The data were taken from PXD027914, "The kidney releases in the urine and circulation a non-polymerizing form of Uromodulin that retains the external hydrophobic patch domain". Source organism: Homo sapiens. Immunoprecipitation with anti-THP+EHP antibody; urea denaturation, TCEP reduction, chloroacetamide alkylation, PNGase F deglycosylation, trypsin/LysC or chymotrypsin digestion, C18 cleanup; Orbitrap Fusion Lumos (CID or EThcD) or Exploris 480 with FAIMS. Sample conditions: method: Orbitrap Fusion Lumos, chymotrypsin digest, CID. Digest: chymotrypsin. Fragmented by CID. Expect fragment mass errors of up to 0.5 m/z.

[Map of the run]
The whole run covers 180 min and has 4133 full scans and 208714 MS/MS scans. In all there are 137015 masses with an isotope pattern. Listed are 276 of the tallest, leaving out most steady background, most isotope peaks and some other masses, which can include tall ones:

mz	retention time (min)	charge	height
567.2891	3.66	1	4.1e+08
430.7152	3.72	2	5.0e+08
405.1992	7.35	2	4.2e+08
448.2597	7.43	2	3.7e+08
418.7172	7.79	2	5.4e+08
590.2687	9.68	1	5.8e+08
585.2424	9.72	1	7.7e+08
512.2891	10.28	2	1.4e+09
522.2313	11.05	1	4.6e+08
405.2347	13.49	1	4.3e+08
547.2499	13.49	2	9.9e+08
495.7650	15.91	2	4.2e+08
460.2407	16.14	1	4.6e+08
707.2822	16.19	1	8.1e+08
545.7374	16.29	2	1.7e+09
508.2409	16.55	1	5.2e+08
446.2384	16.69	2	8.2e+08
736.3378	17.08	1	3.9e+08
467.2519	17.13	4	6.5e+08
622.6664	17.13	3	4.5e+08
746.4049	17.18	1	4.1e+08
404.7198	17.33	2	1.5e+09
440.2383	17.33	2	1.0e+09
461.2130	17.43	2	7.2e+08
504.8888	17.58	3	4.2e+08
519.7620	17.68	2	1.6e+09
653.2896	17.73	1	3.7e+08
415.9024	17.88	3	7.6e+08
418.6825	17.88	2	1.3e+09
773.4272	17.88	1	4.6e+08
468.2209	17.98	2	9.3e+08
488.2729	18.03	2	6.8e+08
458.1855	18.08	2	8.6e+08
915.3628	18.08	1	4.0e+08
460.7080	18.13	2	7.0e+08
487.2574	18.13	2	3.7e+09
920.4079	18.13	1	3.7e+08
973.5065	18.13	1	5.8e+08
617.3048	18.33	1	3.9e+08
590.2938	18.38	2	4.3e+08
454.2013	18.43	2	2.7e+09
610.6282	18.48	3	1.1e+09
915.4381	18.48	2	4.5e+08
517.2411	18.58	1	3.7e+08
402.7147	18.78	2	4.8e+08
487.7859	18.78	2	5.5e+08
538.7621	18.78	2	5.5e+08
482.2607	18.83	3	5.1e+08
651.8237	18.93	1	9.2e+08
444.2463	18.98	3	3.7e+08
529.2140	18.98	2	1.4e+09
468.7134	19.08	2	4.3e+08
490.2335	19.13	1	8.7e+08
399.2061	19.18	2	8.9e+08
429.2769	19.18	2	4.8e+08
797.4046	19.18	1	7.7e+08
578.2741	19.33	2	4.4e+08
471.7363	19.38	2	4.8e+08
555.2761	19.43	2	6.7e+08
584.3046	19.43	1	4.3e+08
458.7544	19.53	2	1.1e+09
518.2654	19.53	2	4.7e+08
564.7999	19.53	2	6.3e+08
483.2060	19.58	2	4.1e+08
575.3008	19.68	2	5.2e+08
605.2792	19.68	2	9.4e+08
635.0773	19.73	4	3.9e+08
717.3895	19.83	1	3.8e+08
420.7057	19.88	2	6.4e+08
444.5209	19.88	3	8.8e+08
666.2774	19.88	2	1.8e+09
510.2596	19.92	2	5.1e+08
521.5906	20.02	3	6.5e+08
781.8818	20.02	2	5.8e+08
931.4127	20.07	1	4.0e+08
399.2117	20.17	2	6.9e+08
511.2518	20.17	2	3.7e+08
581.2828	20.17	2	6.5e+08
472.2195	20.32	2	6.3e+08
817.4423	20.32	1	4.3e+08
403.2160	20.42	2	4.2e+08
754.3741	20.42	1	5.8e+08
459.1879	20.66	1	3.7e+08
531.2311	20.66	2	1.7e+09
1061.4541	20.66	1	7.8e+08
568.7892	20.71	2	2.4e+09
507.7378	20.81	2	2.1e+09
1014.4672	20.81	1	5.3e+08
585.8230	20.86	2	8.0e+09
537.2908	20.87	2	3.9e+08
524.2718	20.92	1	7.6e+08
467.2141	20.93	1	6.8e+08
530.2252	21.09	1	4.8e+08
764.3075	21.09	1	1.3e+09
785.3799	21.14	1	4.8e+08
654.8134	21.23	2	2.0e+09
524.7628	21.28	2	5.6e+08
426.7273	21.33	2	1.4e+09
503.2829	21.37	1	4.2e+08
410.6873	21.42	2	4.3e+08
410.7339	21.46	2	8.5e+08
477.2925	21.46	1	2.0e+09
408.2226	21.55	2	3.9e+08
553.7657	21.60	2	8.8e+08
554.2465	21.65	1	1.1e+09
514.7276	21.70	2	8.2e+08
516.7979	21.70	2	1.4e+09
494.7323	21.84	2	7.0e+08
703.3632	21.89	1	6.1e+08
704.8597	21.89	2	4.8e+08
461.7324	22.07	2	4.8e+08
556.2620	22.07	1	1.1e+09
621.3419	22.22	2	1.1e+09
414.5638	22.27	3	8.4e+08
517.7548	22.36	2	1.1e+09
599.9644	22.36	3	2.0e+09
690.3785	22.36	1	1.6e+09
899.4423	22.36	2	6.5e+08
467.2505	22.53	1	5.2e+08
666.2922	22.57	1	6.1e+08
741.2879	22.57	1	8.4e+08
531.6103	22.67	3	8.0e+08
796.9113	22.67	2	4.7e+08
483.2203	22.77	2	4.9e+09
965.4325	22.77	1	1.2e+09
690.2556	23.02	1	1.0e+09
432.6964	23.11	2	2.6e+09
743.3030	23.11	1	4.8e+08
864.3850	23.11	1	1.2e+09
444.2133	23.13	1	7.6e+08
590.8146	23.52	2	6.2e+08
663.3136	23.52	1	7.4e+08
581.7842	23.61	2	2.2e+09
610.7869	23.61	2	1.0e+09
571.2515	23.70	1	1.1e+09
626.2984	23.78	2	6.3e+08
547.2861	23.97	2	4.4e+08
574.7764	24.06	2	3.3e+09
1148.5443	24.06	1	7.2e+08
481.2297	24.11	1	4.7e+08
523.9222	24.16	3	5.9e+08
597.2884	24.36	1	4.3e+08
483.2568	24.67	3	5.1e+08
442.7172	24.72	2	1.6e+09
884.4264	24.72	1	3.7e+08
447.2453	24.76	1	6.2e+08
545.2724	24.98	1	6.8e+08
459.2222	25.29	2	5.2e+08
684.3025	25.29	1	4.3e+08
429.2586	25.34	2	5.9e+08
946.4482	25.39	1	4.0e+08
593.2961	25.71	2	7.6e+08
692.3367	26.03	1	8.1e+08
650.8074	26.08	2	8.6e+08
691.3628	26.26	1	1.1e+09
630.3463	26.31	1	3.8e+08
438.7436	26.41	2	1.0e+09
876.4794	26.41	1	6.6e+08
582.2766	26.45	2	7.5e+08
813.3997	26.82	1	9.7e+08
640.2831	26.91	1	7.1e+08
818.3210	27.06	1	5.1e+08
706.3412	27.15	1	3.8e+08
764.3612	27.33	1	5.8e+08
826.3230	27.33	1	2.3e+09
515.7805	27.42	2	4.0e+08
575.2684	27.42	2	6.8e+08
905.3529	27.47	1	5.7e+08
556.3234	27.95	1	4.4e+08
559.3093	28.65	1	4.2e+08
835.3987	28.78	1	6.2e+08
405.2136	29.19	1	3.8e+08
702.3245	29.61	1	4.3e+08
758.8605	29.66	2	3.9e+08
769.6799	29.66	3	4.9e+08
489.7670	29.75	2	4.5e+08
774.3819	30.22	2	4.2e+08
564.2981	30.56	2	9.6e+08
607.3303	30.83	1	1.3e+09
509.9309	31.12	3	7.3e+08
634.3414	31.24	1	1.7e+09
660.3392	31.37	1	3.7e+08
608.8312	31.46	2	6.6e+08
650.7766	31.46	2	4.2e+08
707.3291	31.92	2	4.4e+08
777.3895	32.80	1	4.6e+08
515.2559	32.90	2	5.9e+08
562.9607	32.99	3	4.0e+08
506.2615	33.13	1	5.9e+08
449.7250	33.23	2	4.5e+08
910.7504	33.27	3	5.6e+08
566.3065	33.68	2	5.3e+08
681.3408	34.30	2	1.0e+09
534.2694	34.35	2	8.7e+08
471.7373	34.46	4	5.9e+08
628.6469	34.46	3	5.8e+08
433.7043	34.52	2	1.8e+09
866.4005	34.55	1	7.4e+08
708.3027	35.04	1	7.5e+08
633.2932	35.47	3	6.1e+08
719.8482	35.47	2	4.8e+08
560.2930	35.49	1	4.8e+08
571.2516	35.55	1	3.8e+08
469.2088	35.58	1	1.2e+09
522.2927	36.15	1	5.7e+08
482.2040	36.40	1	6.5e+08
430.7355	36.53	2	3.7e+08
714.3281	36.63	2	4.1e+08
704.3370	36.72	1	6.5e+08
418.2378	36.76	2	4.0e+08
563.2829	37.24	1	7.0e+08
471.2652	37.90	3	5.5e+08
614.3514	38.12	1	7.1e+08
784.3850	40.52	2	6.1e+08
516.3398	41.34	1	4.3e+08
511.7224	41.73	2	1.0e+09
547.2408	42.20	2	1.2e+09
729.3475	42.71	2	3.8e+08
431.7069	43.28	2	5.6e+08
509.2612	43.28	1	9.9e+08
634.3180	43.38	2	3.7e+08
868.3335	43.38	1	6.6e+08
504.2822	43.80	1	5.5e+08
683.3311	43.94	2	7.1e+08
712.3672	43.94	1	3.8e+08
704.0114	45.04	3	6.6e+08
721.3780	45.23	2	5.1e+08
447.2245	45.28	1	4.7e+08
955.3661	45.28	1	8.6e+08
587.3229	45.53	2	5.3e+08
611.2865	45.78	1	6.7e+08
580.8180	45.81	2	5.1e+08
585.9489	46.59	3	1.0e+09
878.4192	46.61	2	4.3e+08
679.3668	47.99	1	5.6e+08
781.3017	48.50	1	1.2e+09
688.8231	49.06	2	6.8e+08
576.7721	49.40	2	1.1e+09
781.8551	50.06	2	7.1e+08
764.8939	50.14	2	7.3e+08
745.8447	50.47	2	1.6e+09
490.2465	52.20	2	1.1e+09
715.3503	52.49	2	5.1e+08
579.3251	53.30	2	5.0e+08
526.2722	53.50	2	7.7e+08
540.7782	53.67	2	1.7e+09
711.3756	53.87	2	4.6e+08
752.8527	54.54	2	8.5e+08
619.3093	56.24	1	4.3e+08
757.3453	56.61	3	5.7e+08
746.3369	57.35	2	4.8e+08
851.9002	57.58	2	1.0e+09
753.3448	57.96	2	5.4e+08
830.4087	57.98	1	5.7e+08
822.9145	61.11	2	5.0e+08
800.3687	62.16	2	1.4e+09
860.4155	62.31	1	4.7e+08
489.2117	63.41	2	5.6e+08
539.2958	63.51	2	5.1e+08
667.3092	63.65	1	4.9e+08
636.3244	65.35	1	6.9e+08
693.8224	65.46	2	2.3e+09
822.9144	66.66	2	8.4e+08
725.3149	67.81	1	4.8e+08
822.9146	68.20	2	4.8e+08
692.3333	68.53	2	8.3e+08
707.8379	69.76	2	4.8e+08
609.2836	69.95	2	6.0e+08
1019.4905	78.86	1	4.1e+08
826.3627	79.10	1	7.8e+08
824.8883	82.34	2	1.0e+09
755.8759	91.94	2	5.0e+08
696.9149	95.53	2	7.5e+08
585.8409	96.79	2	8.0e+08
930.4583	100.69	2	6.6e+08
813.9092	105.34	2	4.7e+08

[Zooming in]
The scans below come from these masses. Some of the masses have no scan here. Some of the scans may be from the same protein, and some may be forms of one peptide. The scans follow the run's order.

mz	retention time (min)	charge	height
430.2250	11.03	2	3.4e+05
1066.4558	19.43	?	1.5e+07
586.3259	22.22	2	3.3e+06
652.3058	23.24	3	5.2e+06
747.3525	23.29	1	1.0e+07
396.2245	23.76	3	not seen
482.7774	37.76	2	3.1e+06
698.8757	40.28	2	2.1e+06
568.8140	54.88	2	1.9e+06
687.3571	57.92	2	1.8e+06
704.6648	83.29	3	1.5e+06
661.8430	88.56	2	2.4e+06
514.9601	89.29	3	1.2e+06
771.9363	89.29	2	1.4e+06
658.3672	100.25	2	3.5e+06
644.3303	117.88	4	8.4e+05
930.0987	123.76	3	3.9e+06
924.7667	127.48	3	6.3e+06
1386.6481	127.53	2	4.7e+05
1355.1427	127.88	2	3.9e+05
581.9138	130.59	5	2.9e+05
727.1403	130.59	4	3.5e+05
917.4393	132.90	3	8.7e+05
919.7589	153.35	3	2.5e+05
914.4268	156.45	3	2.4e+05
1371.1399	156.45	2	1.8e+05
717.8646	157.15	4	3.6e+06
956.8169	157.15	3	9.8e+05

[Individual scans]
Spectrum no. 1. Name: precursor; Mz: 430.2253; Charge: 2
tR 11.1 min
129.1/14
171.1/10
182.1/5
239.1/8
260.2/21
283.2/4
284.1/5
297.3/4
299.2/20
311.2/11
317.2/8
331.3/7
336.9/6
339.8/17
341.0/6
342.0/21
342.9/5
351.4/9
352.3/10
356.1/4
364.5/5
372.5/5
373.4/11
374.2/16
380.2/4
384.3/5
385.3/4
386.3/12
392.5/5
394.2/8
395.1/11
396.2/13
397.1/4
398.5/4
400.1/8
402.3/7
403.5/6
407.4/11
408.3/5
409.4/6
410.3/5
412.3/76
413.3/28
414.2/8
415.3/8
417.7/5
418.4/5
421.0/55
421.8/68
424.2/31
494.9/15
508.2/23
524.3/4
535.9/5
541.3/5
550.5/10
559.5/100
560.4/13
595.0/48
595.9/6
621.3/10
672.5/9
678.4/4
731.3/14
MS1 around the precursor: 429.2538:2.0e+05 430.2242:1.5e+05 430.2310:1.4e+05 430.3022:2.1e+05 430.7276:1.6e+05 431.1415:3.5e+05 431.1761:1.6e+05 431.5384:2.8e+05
Matched peaks: 182.1 (y(1)) | 239.1 (y(2)) | 352.3 (y(3)) | 731.3 (y(7)) | 508.2 (b(5)) | 621.3 (b(6)) | 678.4 (b(7)) | 339.8 (b(7)^2) | 283.2 (b(3)-NH3) | 421.0 (p-H2O^2)
First choice: KGNAHLGY - firm
From: ADAMTS-like protein 2 (ADAMTSL2, Q86TH1)

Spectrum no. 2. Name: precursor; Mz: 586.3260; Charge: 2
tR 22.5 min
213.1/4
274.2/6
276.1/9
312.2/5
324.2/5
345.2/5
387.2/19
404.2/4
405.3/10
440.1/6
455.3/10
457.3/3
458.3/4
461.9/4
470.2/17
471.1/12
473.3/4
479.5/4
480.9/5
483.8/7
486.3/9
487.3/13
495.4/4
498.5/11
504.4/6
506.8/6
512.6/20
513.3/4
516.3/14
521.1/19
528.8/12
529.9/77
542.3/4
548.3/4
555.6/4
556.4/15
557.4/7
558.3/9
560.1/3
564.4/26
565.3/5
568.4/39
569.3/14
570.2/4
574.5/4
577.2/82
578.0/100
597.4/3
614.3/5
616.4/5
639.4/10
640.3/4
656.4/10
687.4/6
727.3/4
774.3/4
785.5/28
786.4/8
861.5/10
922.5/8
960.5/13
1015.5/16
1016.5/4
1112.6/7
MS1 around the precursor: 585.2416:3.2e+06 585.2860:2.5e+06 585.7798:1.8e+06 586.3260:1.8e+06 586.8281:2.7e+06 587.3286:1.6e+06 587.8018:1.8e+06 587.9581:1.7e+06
Matched peaks: none made
First choice: not identified

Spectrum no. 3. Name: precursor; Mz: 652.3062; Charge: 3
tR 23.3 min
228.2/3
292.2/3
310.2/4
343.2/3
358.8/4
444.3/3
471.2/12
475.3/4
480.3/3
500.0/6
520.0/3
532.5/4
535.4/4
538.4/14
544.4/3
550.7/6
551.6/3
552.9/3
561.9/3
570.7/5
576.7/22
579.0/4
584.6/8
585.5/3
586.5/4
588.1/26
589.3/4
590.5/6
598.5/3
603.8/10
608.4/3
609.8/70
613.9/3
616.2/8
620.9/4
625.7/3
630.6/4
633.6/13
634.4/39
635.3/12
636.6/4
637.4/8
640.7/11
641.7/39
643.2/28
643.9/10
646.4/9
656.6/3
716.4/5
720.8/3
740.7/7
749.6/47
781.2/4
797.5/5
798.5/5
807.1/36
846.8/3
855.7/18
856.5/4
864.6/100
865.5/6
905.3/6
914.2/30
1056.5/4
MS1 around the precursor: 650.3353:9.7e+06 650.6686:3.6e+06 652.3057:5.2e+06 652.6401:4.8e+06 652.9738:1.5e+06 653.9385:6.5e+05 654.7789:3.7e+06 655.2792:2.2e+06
Matched peaks: 475.3 (y(3)) | 716.4 (y(5)) | 544.4 (y(8)^2) | 720.8 (y(11)^2) | 749.6 (y(12)^2) | 807.1 (y(13)^2) | 538.4 (y(13)^3) | 864.6 (y(14)^2) | 576.7 (y(14)^3) | 914.2 (y(15)^2) | 609.8 (y(15)^3) | 633.6 (y(16)^3) | 228.2 (b(3)) | 781.2 (b(8)) | 603.8 (y(15)-H2O^3) | 588.1 (y(9)^2 or y(4)) | 855.7 (y(14)-H2O^2 or y(14)-NH3^2) | 646.4 (p-H2O^3)
First choice: GAVDDGEHSQNEKINRW - firm
From: Beta-Ala-His dipeptidase (CNDP1, Q96KN2)

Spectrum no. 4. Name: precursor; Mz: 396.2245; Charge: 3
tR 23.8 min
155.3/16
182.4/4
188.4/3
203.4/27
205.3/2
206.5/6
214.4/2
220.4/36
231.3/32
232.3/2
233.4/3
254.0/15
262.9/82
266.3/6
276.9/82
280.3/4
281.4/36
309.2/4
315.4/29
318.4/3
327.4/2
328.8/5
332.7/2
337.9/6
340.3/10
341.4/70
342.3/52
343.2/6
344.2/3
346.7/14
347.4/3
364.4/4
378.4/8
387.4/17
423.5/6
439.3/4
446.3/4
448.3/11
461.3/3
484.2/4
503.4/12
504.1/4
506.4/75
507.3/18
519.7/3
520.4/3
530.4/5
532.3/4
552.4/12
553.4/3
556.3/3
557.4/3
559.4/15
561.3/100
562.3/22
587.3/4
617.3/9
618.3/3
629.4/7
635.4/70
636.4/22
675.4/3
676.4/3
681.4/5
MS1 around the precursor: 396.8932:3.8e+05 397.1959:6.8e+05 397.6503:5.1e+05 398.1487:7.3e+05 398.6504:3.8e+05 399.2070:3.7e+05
Matched peaks: 281.4 (y(2)) | 506.4 (y(4)) | 254.0 (y(4)^2) | 635.4 (y(5)) | 439.3 (b(4)) | 220.4 (b(4)^2) | 552.4 (b(5)) | 276.9 (b(5)^2) | 681.4 (b(6)) | 341.4 (b(6)^2) | 503.4 (b(9)^2) | 507.3 (y(4) 13C) | 553.4 (b(5) 13C) | 636.4 (y(5) 13C)
First choice: RGQPLEPKVY - firm

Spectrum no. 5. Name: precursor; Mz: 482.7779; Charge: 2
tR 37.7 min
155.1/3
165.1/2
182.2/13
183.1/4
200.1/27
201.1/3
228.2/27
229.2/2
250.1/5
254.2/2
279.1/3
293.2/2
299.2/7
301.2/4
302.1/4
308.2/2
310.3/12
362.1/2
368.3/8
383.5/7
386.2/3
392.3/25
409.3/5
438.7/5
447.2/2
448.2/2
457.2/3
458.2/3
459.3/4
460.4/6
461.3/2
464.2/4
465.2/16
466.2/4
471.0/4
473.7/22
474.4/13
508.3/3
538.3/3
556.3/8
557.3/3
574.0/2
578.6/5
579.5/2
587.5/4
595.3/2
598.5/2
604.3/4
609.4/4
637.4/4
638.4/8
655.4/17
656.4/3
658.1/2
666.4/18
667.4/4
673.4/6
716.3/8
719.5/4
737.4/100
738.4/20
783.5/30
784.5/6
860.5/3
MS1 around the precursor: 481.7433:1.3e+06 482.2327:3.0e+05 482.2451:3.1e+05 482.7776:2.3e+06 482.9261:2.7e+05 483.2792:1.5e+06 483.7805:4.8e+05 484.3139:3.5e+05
Matched peaks: 182.2 (y(1)) | 310.3 (y(2)) | 409.3 (y(3)) | 508.3 (y(4)) | 609.4 (y(5)) | 666.4 (y(6)) | 737.4 (y(7)) | 228.2 (b(2)) | 299.2 (b(3)) | 457.2 (b(5)) | 556.3 (b(6)) | 655.4 (b(7)) | 783.5 (b(8)) | 293.2 (y(2)-NH3) | 719.5 (y(7)-H2O) | 538.3 (b(6)-H2O) | 637.4 (b(7)-H2O) | 638.4 (b(7)-NH3) | 200.1 (a(2)) | 392.3 (y(3)-NH3 or b(8)^2) | 473.7 (p-H2O^2) | 557.3 (b(6) 13C) | 656.4 (b(7) 13C) | 667.4 (y(6) 13C) | 738.4 (y(7) 13C) | 784.5 (b(8) 13C)
First choice: NIAGTVVKY - firm
From: ADAMTS-like protein 2 (ADAMTSL2, Q86TH1)

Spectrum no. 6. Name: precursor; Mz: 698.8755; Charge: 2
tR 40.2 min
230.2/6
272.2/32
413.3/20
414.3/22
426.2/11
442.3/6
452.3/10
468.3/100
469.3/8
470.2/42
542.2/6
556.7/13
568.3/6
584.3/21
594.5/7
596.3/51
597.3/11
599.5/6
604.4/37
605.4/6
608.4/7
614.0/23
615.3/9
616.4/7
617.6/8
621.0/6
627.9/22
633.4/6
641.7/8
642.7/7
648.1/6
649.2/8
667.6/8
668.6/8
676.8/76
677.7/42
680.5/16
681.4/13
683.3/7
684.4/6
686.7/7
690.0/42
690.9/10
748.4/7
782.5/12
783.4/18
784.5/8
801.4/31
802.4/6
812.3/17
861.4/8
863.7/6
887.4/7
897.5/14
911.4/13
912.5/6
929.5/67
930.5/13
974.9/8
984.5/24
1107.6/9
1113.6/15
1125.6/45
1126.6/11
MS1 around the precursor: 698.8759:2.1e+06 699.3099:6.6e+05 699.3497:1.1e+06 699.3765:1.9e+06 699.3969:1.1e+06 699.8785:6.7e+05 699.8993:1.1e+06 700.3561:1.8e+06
Matched peaks: 272.2 (y(2)) | 468.3 (y(4)) | 596.3 (y(5)) | 782.5 (y(7)) | 897.5 (y(8)) | 984.5 (y(9)) | 1113.6 (y(10)) | 614.0 (y(11)^2) | 413.3 (b(4)) | 615.3 (b(6)) | 801.4 (b(8)) | 929.5 (b(9)) | 1125.6 (b(11)) | 783.4 (b(8)-H2O) | 911.4 (b(9)-H2O) | 1107.6 (b(11)-H2O) | 690.0 (p-H2O^2) | 469.3 (y(4) 13C) | 784.5 (b(8)-H2O 13C) | 802.4 (b(8) 13C) | 930.5 (b(9) 13C) | 1126.6 (b(11) 13C)
First choice: VAIESDSVQPVPR - firm
From: Beta-Ala-His dipeptidase (CNDP1, Q96KN2)

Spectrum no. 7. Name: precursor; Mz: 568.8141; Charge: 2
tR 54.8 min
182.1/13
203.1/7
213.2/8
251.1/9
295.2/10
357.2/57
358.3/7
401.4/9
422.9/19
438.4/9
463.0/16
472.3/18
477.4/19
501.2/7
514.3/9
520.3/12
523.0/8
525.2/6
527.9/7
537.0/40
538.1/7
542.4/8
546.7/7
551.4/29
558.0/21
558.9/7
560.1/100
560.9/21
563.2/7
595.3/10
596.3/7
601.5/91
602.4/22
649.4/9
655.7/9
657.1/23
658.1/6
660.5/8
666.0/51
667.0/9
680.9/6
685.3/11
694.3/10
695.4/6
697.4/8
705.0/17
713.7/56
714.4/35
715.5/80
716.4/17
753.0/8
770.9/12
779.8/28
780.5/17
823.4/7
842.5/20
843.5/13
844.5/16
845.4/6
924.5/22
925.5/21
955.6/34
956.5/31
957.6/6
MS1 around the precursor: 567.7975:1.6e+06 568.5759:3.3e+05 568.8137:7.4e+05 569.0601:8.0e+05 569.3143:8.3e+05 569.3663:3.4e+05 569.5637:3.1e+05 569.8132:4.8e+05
Matched peaks: 182.1 (y(1)) | 295.2 (y(2)) | 595.3 (y(5)) | 694.3 (y(6)) | 823.4 (y(7)) | 924.5 (y(8)) | 463.0 (y(8)^2) | 213.2 (b(2)) | 542.4 (b(5)) | 714.4 (b(7)) | 842.5 (b(8)) | 955.6 (b(9)) | 514.3 (a(5)) | 560.1 (p-H2O^2) | 695.4 (y(6) 13C) | 843.5 (b(8) 13C)
First choice: VLTEVDGKLY - firm
From: Beta-Ala-His dipeptidase (CNDP1, Q96KN2)

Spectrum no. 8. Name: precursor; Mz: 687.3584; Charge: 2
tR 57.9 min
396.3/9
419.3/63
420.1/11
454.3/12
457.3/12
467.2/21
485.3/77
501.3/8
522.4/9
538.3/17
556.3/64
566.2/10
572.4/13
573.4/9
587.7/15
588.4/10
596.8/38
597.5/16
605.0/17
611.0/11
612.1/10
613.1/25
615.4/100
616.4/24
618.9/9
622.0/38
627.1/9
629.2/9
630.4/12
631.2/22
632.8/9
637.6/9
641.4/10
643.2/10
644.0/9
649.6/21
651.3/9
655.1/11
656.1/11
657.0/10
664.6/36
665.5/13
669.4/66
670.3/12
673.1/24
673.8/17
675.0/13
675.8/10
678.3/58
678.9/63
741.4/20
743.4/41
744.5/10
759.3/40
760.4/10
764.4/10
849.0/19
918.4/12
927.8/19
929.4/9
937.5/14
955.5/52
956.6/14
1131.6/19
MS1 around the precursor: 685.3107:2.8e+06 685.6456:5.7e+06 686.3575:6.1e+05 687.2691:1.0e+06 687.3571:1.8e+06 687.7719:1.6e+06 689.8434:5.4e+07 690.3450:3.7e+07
Matched peaks: 419.3 (y(3)) | 615.4 (y(5)) | 743.4 (y(6)) | 929.4 (y(8)) | 1131.6 (y(10)) | 631.2 (b(6)) | 759.3 (b(7)) | 955.5 (b(9)) | 501.3 (y(4)-NH3) | 741.4 (b(7)-H2O) | 937.5 (b(9)-H2O) | 678.3 (p-H2O^2) | 420.1 (y(3) 13C) | 616.4 (y(5) 13C) | 744.5 (y(6) 13C) | 760.4 (b(7) 13C) | 956.6 (b(9) 13C)
First choice: IESDSVQPVPRF - firm
From: Beta-Ala-His dipeptidase (CNDP1, Q96KN2)

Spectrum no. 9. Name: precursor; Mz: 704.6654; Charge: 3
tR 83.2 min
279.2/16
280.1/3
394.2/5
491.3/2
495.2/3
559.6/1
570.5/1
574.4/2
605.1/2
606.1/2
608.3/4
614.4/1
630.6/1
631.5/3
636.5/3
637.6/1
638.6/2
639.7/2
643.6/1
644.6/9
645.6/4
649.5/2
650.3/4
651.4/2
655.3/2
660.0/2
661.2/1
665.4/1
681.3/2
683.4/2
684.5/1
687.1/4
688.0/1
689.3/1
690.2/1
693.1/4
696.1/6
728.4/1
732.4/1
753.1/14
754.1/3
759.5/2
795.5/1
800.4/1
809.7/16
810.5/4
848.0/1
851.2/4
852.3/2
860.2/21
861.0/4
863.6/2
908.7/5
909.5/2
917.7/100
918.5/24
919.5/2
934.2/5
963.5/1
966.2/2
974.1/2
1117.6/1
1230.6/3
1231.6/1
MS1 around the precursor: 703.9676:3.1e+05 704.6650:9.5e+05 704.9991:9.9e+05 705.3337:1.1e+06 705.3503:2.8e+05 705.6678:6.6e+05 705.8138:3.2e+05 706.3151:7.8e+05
Matched peaks: 279.2 (y(2)) | 394.2 (y(3)) | 495.2 (y(4)) | 608.3 (y(5)) | 683.4 (y(12)^2) | 650.3 (b(6)) | 631.5 (b(12)^2) | 753.1 (b(14)^2) | 809.7 (b(15)^2) | 860.2 (b(16)^2) | 917.7 (b(17)^2) | 644.6 (b(18)^3) | 651.4 (b(6) 13C)
First choice: GHLDVQPADRGDGWLTDPY - firm
From: Beta-Ala-His dipeptidase (CNDP1, Q96KN2)

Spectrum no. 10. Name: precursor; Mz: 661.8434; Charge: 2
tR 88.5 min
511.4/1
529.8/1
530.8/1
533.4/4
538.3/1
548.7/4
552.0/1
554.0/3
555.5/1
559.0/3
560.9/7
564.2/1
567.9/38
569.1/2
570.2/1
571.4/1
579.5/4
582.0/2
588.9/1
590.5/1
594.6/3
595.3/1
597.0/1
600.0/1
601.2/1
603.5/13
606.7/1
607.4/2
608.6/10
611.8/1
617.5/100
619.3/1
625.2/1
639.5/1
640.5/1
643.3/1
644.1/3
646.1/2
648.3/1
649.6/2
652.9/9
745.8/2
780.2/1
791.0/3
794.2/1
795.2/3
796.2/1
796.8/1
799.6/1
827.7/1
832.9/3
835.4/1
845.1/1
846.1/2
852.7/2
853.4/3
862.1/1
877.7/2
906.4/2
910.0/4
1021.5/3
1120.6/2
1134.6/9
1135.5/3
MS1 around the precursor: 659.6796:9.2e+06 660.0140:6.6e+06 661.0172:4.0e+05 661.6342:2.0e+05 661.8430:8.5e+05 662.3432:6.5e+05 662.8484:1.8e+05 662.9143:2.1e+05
Matched peaks: 906.4 (b(9)) | 1021.5 (b(10)) | 1134.6 (b(11)) | 567.9 (b(11)^2) | 617.5 (b(12)^2) | 608.6 (b(12)-H2O^2) | 652.9 (p-H2O^2) | 1135.5 (b(11) 13C)
First choice: GGILHEPMADLVA - firm
From: Beta-Ala-His dipeptidase (CNDP1, Q96KN2)

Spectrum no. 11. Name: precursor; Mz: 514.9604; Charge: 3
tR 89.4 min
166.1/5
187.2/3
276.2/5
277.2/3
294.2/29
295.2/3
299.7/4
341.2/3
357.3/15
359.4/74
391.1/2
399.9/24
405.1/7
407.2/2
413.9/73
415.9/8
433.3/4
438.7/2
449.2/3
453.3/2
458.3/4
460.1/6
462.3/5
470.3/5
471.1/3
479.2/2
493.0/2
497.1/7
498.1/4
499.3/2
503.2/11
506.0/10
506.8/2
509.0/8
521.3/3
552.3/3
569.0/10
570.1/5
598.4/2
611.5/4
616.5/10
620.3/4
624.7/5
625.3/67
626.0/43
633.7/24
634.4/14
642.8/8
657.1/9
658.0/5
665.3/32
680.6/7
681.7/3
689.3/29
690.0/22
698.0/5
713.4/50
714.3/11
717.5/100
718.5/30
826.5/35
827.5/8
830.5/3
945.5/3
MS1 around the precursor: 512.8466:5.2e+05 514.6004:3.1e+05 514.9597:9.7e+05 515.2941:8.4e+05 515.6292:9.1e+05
Matched peaks: 166.1 (y(1)) | 294.2 (y(2)) | 407.2 (y(3)) | 521.3 (y(4)) | 620.3 (y(5)) | 717.5 (y(6)) | 359.4 (y(6)^2) | 830.5 (y(7)) | 415.9 (y(7)^2) | 945.5 (y(8)) | 341.2 (b(3)) | 470.3 (b(4)) | 598.4 (b(5)) | 713.4 (b(6)) | 357.3 (b(6)^2) | 826.5 (b(7)) | 413.9 (b(7)^2) | 462.3 (b(8)^2) | 569.0 (b(10)^2) | 625.3 (b(11)^2) | 689.3 (b(12)^2) | 616.5 (b(11)-H2O^2) | 714.3 (b(6) 13C) | 718.5 (y(6) 13C) | 827.5 (b(7) 13C)
First choice: RALEQDLPVNIKF - firm
From: Beta-Ala-His dipeptidase (CNDP1, Q96KN2)

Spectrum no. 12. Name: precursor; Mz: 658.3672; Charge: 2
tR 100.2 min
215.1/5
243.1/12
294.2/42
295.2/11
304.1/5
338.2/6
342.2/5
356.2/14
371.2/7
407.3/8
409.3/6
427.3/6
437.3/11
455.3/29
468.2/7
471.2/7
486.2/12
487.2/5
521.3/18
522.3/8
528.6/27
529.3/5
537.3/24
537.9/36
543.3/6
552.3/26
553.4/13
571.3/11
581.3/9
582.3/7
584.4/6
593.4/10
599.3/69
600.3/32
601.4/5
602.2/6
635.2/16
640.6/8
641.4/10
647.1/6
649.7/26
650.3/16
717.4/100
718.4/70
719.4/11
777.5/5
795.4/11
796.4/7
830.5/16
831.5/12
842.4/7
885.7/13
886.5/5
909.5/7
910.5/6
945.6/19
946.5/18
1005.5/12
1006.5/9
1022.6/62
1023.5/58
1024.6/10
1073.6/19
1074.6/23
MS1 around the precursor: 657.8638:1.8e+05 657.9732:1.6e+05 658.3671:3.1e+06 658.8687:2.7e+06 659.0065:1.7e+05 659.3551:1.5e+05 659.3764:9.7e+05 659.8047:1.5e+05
Relative to scan 11, the neutral mass is about 227.14 Da lighter. The peaks in common include scan 11's y(2), y(3), y(4), y(6), y(7) and y(8). Shifted by that mass: scan 11's b(4) to 243.1 (b(2) here), b(5) to 371.2 (b(3) here), b(6) to 486.2 (b(4) here), b(7) to 599.3 (b(5) here).
Matched peaks: 294.2 (y(2)) | 407.3 (y(3)) | 521.3 (y(4)) | 717.4 (y(6)) | 830.5 (y(7)) | 945.6 (y(8)) | 1073.6 (y(9)) | 537.3 (y(9)^2) | 243.1 (b(2)) | 371.2 (b(3)) | 486.2 (b(4)) | 599.3 (b(5)) | 795.4 (b(7)) | 909.5 (b(8)) | 1022.6 (b(9)) | 468.2 (b(4)-H2O) | 581.3 (b(5)-H2O) | 777.5 (b(7)-H2O) | 1005.5 (b(9)-NH3) | 215.1 (a(2)) | 571.3 (a(5)) | 649.7 (p-H2O^2) | 487.2 (b(4) 13C) | 522.3 (y(4) 13C) | 600.3 (b(5) 13C) | 796.4 (b(7) 13C) | 1006.5 (b(9)-NH3 13C)
First choice: LEQDLPVNIKF - firm
From: Beta-Ala-His dipeptidase (CNDP1, Q96KN2)

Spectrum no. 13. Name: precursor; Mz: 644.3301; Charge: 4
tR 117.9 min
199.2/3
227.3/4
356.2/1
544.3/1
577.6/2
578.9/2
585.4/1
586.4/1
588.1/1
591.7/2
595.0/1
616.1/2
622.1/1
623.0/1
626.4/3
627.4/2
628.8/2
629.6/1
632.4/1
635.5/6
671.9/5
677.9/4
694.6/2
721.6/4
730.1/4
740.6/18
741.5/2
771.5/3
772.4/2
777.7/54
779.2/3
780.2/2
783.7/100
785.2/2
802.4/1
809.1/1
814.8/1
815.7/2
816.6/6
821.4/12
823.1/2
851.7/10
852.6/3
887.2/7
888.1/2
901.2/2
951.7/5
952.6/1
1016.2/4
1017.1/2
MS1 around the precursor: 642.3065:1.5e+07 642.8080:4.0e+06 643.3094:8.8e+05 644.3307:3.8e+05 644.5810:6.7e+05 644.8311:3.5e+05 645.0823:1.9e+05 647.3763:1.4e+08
Matched peaks: 730.1 (y(12)^2) | 823.1 (y(14)^2) | 851.7 (y(15)^2) | 887.2 (y(16)^2) | 951.7 (y(17)^2) | 1016.2 (y(18)^2) | 677.9 (y(18)^3) | 740.6 (y(20)^3) | 783.7 (y(21)^3) | 821.4 (y(22)^3) | 227.3 (b(2)) | 777.7 (y(21)-H2O^3) | 199.2 (a(2))
First choice: IIEGMEEAGSVALEELVEKEKDR - firm
From: Beta-Ala-His dipeptidase (CNDP1, Q96KN2)

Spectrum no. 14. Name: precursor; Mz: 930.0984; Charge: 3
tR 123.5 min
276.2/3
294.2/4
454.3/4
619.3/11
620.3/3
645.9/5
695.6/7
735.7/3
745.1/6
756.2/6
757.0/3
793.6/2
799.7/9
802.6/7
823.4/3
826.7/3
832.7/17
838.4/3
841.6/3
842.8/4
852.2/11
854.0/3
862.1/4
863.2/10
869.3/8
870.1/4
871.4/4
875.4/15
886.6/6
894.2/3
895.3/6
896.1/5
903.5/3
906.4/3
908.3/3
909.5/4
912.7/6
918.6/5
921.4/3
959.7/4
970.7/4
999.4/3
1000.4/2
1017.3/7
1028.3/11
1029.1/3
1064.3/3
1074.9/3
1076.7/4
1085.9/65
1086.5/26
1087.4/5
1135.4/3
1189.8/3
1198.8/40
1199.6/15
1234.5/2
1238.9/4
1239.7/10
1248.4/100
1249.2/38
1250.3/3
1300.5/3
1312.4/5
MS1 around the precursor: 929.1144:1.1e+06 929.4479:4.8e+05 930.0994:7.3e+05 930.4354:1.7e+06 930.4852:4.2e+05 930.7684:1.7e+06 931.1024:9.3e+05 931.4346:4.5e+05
Matched peaks: 294.2 (y(2)) | 619.3 (y(5)) | 871.4 (y(7)) | 999.4 (y(8)) | 1086.5 (y(9)) | 1300.5 (y(11)) | 695.6 (b(12)^2) | 745.1 (b(13)^2) | 802.6 (b(14)^2) | 852.2 (b(15)^2) | 959.7 (b(17)^2) | 1085.9 (b(19)^2) | 1198.8 (b(21)^2) | 1248.4 (b(22)^2) | 276.2 (y(2)-H2O) | 620.3 (y(5) 13C) | 1087.4 (y(9) 13C)
First choice: M[+15.9949]ISRTPEVTC[+57.0215]VVVDVSQDDPEVQF with a sodium ion in place of a proton (+21.982 Da); the site is not settled - good

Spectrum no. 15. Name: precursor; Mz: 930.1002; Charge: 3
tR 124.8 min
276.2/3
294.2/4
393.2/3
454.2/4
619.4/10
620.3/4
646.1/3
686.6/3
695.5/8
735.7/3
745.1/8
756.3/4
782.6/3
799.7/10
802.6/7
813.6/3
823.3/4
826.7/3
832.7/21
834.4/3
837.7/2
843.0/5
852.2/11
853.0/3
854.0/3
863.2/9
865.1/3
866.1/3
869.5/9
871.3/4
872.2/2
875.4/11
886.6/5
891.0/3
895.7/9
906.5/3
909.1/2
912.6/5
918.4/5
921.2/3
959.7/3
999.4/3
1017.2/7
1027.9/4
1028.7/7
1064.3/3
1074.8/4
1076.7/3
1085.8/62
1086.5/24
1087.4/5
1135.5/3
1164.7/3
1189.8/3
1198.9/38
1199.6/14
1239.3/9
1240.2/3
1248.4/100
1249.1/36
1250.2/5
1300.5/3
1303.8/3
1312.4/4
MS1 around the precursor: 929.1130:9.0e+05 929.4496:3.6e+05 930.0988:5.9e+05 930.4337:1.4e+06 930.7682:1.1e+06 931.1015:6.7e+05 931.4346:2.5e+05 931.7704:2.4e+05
The same precursor as scan 14. Recurring here: scan 14's b(21)^2, b(22)^2, y(2), y(5), y(7), y(8), y(9) and y(11).
Matched peaks: 294.2 (y(2)) | 393.2 (y(3)) | 619.4 (y(5)) | 756.3 (y(6)) | 871.3 (y(7)) | 999.4 (y(8)) | 1086.5 (y(9)) | 1300.5 (y(11)) | 695.5 (b(12)^2) | 745.1 (b(13)^2) | 802.6 (b(14)^2) | 852.2 (b(15)^2) | 895.7 (b(16)^2) | 959.7 (b(17)^2) | 1017.2 (b(18)^2) | 1085.8 (b(19)^2) | 1198.9 (b(21)^2) | 1248.4 (b(22)^2) | 276.2 (y(2)-H2O) | 1239.3 (b(22)-H2O^2) | 620.3 (y(5) 13C) | 872.2 (y(7) 13C) | 1087.4 (y(9) 13C)
First choice: M[+15.9949]ISRTPEVTC[+57.0215]VVVDVSQDDPEVQF + a sodium ion in place of a proton (+21.982 Da) (site open) - good

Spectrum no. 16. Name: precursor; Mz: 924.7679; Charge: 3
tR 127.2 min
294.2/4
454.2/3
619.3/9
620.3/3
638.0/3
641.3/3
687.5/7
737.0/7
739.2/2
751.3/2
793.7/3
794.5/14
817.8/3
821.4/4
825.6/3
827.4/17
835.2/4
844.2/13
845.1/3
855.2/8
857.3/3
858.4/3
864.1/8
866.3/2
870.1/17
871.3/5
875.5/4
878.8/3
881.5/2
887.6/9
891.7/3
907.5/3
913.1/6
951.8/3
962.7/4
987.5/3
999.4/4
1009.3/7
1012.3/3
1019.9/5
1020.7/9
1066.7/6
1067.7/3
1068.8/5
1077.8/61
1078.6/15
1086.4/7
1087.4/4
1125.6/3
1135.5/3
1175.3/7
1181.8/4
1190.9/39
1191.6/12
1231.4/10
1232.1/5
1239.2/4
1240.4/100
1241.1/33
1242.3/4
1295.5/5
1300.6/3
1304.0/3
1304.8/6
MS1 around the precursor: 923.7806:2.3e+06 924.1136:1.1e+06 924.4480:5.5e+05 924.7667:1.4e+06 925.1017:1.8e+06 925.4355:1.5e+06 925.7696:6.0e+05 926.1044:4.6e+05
Relative to scan 14, this peptide measures about 15.99 Da lighter. Shared peaks include scan 14's y(2), y(5), y(8), y(9) and y(11). Shifted by that mass, divided by the ion's charge: scan 14's b(12)^2 to 687.5, b(13)^2 to 737.0, b(14)^2 to 794.5, b(15)^2 to 844.2, b(19)^2 to 1077.8.
Matched peaks: 294.2 (y(2)) | 619.3 (y(5)) | 999.4 (y(8)) | 1086.4 (y(9)) | 1300.6 (y(11)) | 687.5 (b(12)^2) | 737.0 (b(13)^2) | 794.5 (b(14)^2) | 844.2 (b(15)^2) | 887.6 (b(16)^2) | 1077.8 (b(19)^2) | 1190.9 (b(21)^2) | 1240.4 (b(22)^2) | 1231.4 (b(22)-H2O^2 or b(22)-NH3^2) | 620.3 (y(5) 13C) | 1087.4 (y(9) 13C)
First choice: MISRTPEVTC[+57.0215]VVVDVSQDDPEVQF with a sodium ion in place of a proton (+21.982 Da); the site is not settled - good

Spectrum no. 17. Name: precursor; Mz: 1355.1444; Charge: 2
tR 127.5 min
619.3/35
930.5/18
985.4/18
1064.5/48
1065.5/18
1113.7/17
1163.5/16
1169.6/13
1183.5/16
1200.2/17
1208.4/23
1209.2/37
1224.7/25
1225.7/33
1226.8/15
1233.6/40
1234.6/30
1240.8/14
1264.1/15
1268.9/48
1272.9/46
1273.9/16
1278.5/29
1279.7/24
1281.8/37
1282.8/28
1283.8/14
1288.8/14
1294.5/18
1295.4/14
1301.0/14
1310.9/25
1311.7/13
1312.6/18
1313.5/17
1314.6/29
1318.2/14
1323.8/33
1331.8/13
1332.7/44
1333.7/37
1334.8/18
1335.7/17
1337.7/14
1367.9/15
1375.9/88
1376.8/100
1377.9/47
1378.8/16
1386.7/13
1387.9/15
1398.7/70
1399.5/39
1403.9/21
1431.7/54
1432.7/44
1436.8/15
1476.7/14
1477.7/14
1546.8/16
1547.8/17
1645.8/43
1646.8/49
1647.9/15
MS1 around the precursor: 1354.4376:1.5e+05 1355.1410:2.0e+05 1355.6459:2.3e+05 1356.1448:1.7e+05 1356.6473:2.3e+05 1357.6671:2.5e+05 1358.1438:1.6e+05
Matched peaks: 619.3 (y(5)) | 1064.5 (y(9)) | 1163.5 (y(10)) | 1278.5 (y(11)) | 1476.7 (y(13)) | 1281.8 (y(23)^2) | 930.5 (b(8)) | 1233.6 (b(11)) | 1332.7 (b(12)) | 1431.7 (b(13)) | 1546.8 (b(14)) | 1645.8 (b(15)) | 1065.5 (y(9) 13C) | 1234.6 (b(11) 13C) | 1279.7 (y(11) 13C) | 1333.7 (b(12) 13C) | 1432.7 (b(13) 13C) | 1477.7 (y(13) 13C) | 1547.8 (b(14) 13C) | 1646.8 (b(15) 13C)
First choice: M[+15.9949]ISRTPEVTCVVVDVSQDDPEVQF - good

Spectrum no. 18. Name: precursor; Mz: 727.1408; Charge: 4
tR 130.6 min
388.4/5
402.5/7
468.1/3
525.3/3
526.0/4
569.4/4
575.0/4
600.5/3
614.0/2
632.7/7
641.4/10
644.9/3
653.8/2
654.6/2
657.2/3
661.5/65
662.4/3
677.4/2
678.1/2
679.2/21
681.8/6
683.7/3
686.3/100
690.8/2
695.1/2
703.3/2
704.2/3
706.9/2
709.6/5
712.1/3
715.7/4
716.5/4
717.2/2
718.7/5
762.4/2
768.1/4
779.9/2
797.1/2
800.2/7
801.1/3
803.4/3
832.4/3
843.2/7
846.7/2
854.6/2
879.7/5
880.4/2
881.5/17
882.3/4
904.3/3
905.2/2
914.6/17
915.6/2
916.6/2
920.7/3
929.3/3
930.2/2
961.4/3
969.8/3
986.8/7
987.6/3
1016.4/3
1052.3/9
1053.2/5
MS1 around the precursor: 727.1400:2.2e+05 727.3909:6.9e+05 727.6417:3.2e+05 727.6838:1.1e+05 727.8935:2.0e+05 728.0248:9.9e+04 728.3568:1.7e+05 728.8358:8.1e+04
Matched peaks: 1016.4 (y(8)) | 686.3 (y(11)^2) | 1052.3 (y(18)^2) | 569.4 (b(5)) | 803.4 (b(7)) | 881.5 (b(23)^3) | 914.6 (b(24)^3)
First choice: SIRLVPHMN[+0.9840]VSAVEKQVTRHLEDVF - good
From: Beta-Ala-His dipeptidase (CNDP1, Q96KN2)

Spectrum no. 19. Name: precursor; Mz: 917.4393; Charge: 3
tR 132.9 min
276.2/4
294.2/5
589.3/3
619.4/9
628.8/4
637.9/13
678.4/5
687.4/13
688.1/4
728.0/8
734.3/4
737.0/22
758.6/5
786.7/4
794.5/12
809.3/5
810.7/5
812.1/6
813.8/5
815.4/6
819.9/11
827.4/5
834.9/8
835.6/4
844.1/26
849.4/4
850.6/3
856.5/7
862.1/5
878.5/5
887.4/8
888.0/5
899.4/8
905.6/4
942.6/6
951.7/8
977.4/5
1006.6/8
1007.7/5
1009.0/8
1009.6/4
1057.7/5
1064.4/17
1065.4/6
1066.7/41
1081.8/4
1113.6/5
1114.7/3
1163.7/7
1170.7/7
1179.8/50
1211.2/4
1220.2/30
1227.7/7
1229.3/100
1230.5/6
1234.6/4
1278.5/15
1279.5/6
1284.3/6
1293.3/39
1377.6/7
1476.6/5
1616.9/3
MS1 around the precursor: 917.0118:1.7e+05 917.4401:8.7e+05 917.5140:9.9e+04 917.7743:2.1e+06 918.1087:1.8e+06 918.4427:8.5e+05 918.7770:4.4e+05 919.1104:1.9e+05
Compared with scan 16, this peptide measures about 21.99 Da lighter. Shared peaks include that scan's b(12)^2, b(13)^2, b(14)^2, b(15)^2, b(16)^2, y(2) and y(5). Moved by the same mass, divided by the ion's charge: that scan's b(19)^2 to 1066.7, b(21)^2 to 1179.8, b(22)^2 to 1229.3, y(8) to 977.4, y(9) to 1064.4.
Matched peaks: 294.2 (y(2)) | 619.4 (y(5)) | 734.3 (y(6)) | 849.4 (y(7)) | 977.4 (y(8)) | 1064.4 (y(9)) | 1163.7 (y(10)) | 1278.5 (y(11)) | 1377.6 (y(12)) | 1476.6 (y(13)) | 589.3 (b(5)) | 815.4 (b(7)) | 637.9 (b(11)^2) | 687.4 (b(12)^2) | 737.0 (b(13)^2) | 794.5 (b(14)^2) | 844.1 (b(15)^2) | 887.4 (b(16)^2) | 951.7 (b(17)^2) | 1009.0 (b(18)^2) | 1066.7 (b(19)^2) | 1179.8 (b(21)^2) | 1229.3 (b(22)^2) | 1293.3 (b(23)^2) | 276.2 (y(2)-H2O) | 834.9 (b(15)-H2O^2) | 1220.2 (b(22)-H2O^2) | 1065.4 (y(9) 13C) | 1279.5 (y(11) 13C)
First choice: MISRTPEVTC[+57.0215]VVVDVSQDDPEVQF - firm

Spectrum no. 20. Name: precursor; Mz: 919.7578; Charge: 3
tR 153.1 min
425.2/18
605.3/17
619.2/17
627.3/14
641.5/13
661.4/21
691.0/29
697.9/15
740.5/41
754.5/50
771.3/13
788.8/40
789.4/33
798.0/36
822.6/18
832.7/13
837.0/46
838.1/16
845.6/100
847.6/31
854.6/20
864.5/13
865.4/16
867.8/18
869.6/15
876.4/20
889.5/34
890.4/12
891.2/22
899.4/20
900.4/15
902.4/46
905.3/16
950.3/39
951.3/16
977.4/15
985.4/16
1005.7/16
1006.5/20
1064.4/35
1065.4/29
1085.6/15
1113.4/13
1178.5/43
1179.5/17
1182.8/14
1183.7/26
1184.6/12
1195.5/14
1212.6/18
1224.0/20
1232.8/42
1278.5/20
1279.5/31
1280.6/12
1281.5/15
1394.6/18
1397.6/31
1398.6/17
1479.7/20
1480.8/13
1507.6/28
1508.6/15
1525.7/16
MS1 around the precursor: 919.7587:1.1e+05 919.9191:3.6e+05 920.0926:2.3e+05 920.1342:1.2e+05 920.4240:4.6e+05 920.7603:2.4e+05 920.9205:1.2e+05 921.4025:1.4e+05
Matched peaks: 619.2 (y(5)) | 977.4 (y(8)) | 1064.4 (y(9)) | 1278.5 (y(11)) | 605.3 (b(5)) | 1281.5 (b(11)) | 641.5 (b(11)^2) | 691.0 (b(12)^2) | 1479.7 (b(13)) | 740.5 (b(13)^2) | 798.0 (b(14)^2) | 847.6 (b(15)^2) | 891.2 (b(16)^2) | 1232.8 (b(22)^2) | 1065.4 (y(9) 13C) | 1480.8 (b(13) 13C)
First choice: M[+15.9949]ISRTPEVTC[+47.9847]VVVDVSQDDPEVQF - speculative

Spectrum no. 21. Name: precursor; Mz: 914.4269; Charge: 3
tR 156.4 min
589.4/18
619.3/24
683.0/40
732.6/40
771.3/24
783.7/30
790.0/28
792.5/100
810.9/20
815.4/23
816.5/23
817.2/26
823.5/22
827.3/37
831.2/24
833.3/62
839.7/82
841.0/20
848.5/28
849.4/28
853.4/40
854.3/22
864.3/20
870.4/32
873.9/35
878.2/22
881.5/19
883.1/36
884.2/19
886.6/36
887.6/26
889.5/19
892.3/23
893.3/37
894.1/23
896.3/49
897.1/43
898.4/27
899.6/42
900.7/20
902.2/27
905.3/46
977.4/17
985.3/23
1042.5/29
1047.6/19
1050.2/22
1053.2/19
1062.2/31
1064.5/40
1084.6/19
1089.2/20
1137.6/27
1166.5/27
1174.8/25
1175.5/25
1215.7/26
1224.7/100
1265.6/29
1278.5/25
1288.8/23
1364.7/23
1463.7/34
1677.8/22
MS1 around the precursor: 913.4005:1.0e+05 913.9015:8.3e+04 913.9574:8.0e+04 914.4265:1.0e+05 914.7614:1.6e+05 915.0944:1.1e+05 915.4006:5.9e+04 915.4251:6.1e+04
Relative to scan 19, this peptide measures about 9.04 Da lighter. The peaks in common include that scan's b(5), b(7), y(5), y(7), y(8), y(9) and y(11). Shifted by that mass, divided by the ion's charge: that scan's b(12)^2 to 683.0, b(13)^2 to 732.6, b(14)^2 to 790.0, b(15)^2 to 839.7, b(16)^2 to 883.1.
Matched peaks: 619.3 (y(5)) | 849.4 (y(7)) | 977.4 (y(8)) | 1064.5 (y(9)) | 1278.5 (y(11)) | 589.4 (b(5)) | 815.4 (b(7)) | 1166.5 (b(10)) | 1265.6 (b(11)) | 1364.7 (b(12)) | 683.0 (b(12)^2) | 1463.7 (b(13)) | 732.6 (b(13)^2) | 790.0 (b(14)^2) | 1677.8 (b(15)) | 839.7 (b(15)^2) | 883.1 (b(16)^2) | 1062.2 (b(19)^2) | 1175.5 (b(21)^2) | 1224.7 (b(22)^2) | 1288.8 (b(23)^2) | 1053.2 (b(19)-H2O^2) | 1215.7 (b(22)-H2O^2)
First choice: MISRTPEVTC[+47.9847]VVVDVSQDDPEVQF - good

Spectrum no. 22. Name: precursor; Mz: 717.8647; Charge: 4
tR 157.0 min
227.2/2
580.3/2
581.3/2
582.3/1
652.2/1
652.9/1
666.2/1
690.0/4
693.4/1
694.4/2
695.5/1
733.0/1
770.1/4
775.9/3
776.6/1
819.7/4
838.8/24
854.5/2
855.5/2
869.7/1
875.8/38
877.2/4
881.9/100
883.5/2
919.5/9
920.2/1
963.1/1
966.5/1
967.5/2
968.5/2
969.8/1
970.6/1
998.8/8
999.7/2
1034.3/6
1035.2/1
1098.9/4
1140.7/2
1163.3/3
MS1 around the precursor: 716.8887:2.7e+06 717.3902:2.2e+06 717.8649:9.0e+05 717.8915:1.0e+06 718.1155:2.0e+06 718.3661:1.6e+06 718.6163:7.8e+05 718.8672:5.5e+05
Compared with scan 13, the neutral mass is about 294.14 Da heavier. Moved by the same mass, divided by the ion's charge: that scan's y(15)^2 to 998.8 (y(17)^2 here), y(16)^2 to 1034.3 (y(18)^2 here), y(18)^2 to 1163.3 (y(20)^2 here), y(20)^3 to 838.8 (y(22)^3 here), y(21)^3 to 881.9 (y(23)^3 here).
Matched peaks: 998.8 (y(17)^2) | 1034.3 (y(18)^2) | 690.0 (y(18)^3) | 1163.3 (y(20)^2) | 819.7 (y(21)^3) | 838.8 (y(22)^3) | 881.9 (y(23)^3) | 919.5 (y(24)^3) | 694.4 (y(5)-H2O) | 875.8 (y(23)-H2O^3)
First choice: IIEGMEEAGSVALEELVEKEKDRFF - good
From: Beta-Ala-His dipeptidase (CNDP1, Q96KN2)

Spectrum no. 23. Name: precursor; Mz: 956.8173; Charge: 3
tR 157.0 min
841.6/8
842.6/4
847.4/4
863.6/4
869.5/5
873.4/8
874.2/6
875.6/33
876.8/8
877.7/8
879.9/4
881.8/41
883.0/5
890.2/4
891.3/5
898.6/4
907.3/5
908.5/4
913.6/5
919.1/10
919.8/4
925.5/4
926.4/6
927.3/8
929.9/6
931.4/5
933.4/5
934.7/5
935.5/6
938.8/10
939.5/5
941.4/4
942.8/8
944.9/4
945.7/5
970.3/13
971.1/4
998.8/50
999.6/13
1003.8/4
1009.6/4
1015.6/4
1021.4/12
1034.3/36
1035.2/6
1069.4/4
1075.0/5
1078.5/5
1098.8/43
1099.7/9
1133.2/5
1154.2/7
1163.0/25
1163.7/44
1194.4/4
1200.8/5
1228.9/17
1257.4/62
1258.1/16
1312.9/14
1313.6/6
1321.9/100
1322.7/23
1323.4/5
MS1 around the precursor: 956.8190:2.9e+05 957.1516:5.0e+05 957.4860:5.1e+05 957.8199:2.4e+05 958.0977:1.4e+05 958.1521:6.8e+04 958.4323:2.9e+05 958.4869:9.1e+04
Same neutral mass as scan 22, at another charge and at about the same time. The peaks in common include that scan's y(17)^2, y(18)^2 and y(23)^3.
Matched peaks: 970.3 (y(16)^2) | 998.8 (y(17)^2) | 1034.3 (y(18)^2) | 1228.9 (y(21)^2) | 1257.4 (y(22)^2) | 1321.9 (y(23)^2) | 881.8 (y(23)^3) | 1312.9 (y(23)-H2O^2) | 1098.8 (y(8) or y(19)^2)
First choice: IIEGMEEAGSVALEELVEKEKDRFF - firm
From: Beta-Ala-His dipeptidase (CNDP1, Q96KN2)

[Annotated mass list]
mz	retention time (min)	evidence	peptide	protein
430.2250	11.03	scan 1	KGNAHLGY	ADAMTSL2
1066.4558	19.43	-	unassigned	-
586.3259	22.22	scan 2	unassigned	-
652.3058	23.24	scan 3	GAVDDGEHSQNEKINRW	CNDP1
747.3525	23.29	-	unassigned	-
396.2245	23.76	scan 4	RGQPLEPKVY	-
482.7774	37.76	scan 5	NIAGTVVKY	ADAMTSL2
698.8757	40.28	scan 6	VAIESDSVQPVPR	CNDP1
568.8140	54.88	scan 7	VLTEVDGKLY	CNDP1
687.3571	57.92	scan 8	IESDSVQPVPRF	CNDP1
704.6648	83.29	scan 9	GHLDVQPADRGDGWLTDPY	CNDP1
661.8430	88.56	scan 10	GGILHEPMADLVA	CNDP1
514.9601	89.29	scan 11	RALEQDLPVNIKF	CNDP1
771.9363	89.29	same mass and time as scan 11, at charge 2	RALEQDLPVNIKF	CNDP1
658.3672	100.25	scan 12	LEQDLPVNIKF	CNDP1
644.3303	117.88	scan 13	IIEGMEEAGSVALEELVEKEKDR	CNDP1
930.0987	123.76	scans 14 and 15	M[+15.9949]ISRTPEVTC[+57.0215]VVVDVSQDDPEVQF with a sodium ion in place of a proton (+21.982 Da) (unlocalised)	-
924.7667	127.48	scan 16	MISRTPEVTC[+57.0215]VVVDVSQDDPEVQF plus a sodium ion in place of a proton (+21.982 Da), site not determined	-
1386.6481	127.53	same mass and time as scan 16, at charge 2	MISRTPEVTC[+57.0215]VVVDVSQDDPEVQF, carrying a sodium ion in place of a proton (+21.982 Da) at an undetermined site	-
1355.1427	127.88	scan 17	M[+15.9949]ISRTPEVTCVVVDVSQDDPEVQF	-
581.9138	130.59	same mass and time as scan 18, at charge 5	SIRLVPHMN[+0.9840]VSAVEKQVTRHLEDVF	CNDP1
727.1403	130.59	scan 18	SIRLVPHMN[+0.9840]VSAVEKQVTRHLEDVF	CNDP1
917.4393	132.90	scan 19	MISRTPEVTC[+57.0215]VVVDVSQDDPEVQF	-
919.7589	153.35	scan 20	M[+15.9949]ISRTPEVTC[+47.9847]VVVDVSQDDPEVQF (only a guess)	-
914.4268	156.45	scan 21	MISRTPEVTC[+47.9847]VVVDVSQDDPEVQF	-
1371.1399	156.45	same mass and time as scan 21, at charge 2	MISRTPEVTC[+47.9847]VVVDVSQDDPEVQF	-
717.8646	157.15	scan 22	IIEGMEEAGSVALEELVEKEKDRFF	CNDP1
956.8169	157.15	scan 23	IIEGMEEAGSVALEELVEKEKDRFF	CNDP1

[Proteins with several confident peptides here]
- Scans 1 and 5: 2 peptides of ADAMTS-like protein 2 (ADAMTSL2, Q86TH1). These scans cover residues 222-229 and 278-286 of its 951 residues.
- Scans 3, 6, 7, 8, 9, 10, 11, 12, 13, 18, 22 and 23: 11 peptides of Beta-Ala-His dipeptidase (CNDP1, Q96KN2). These scans cover residues 57-70, 131-159, 181-218, 266-278, 374-398 and 471-487 of its 507 residues.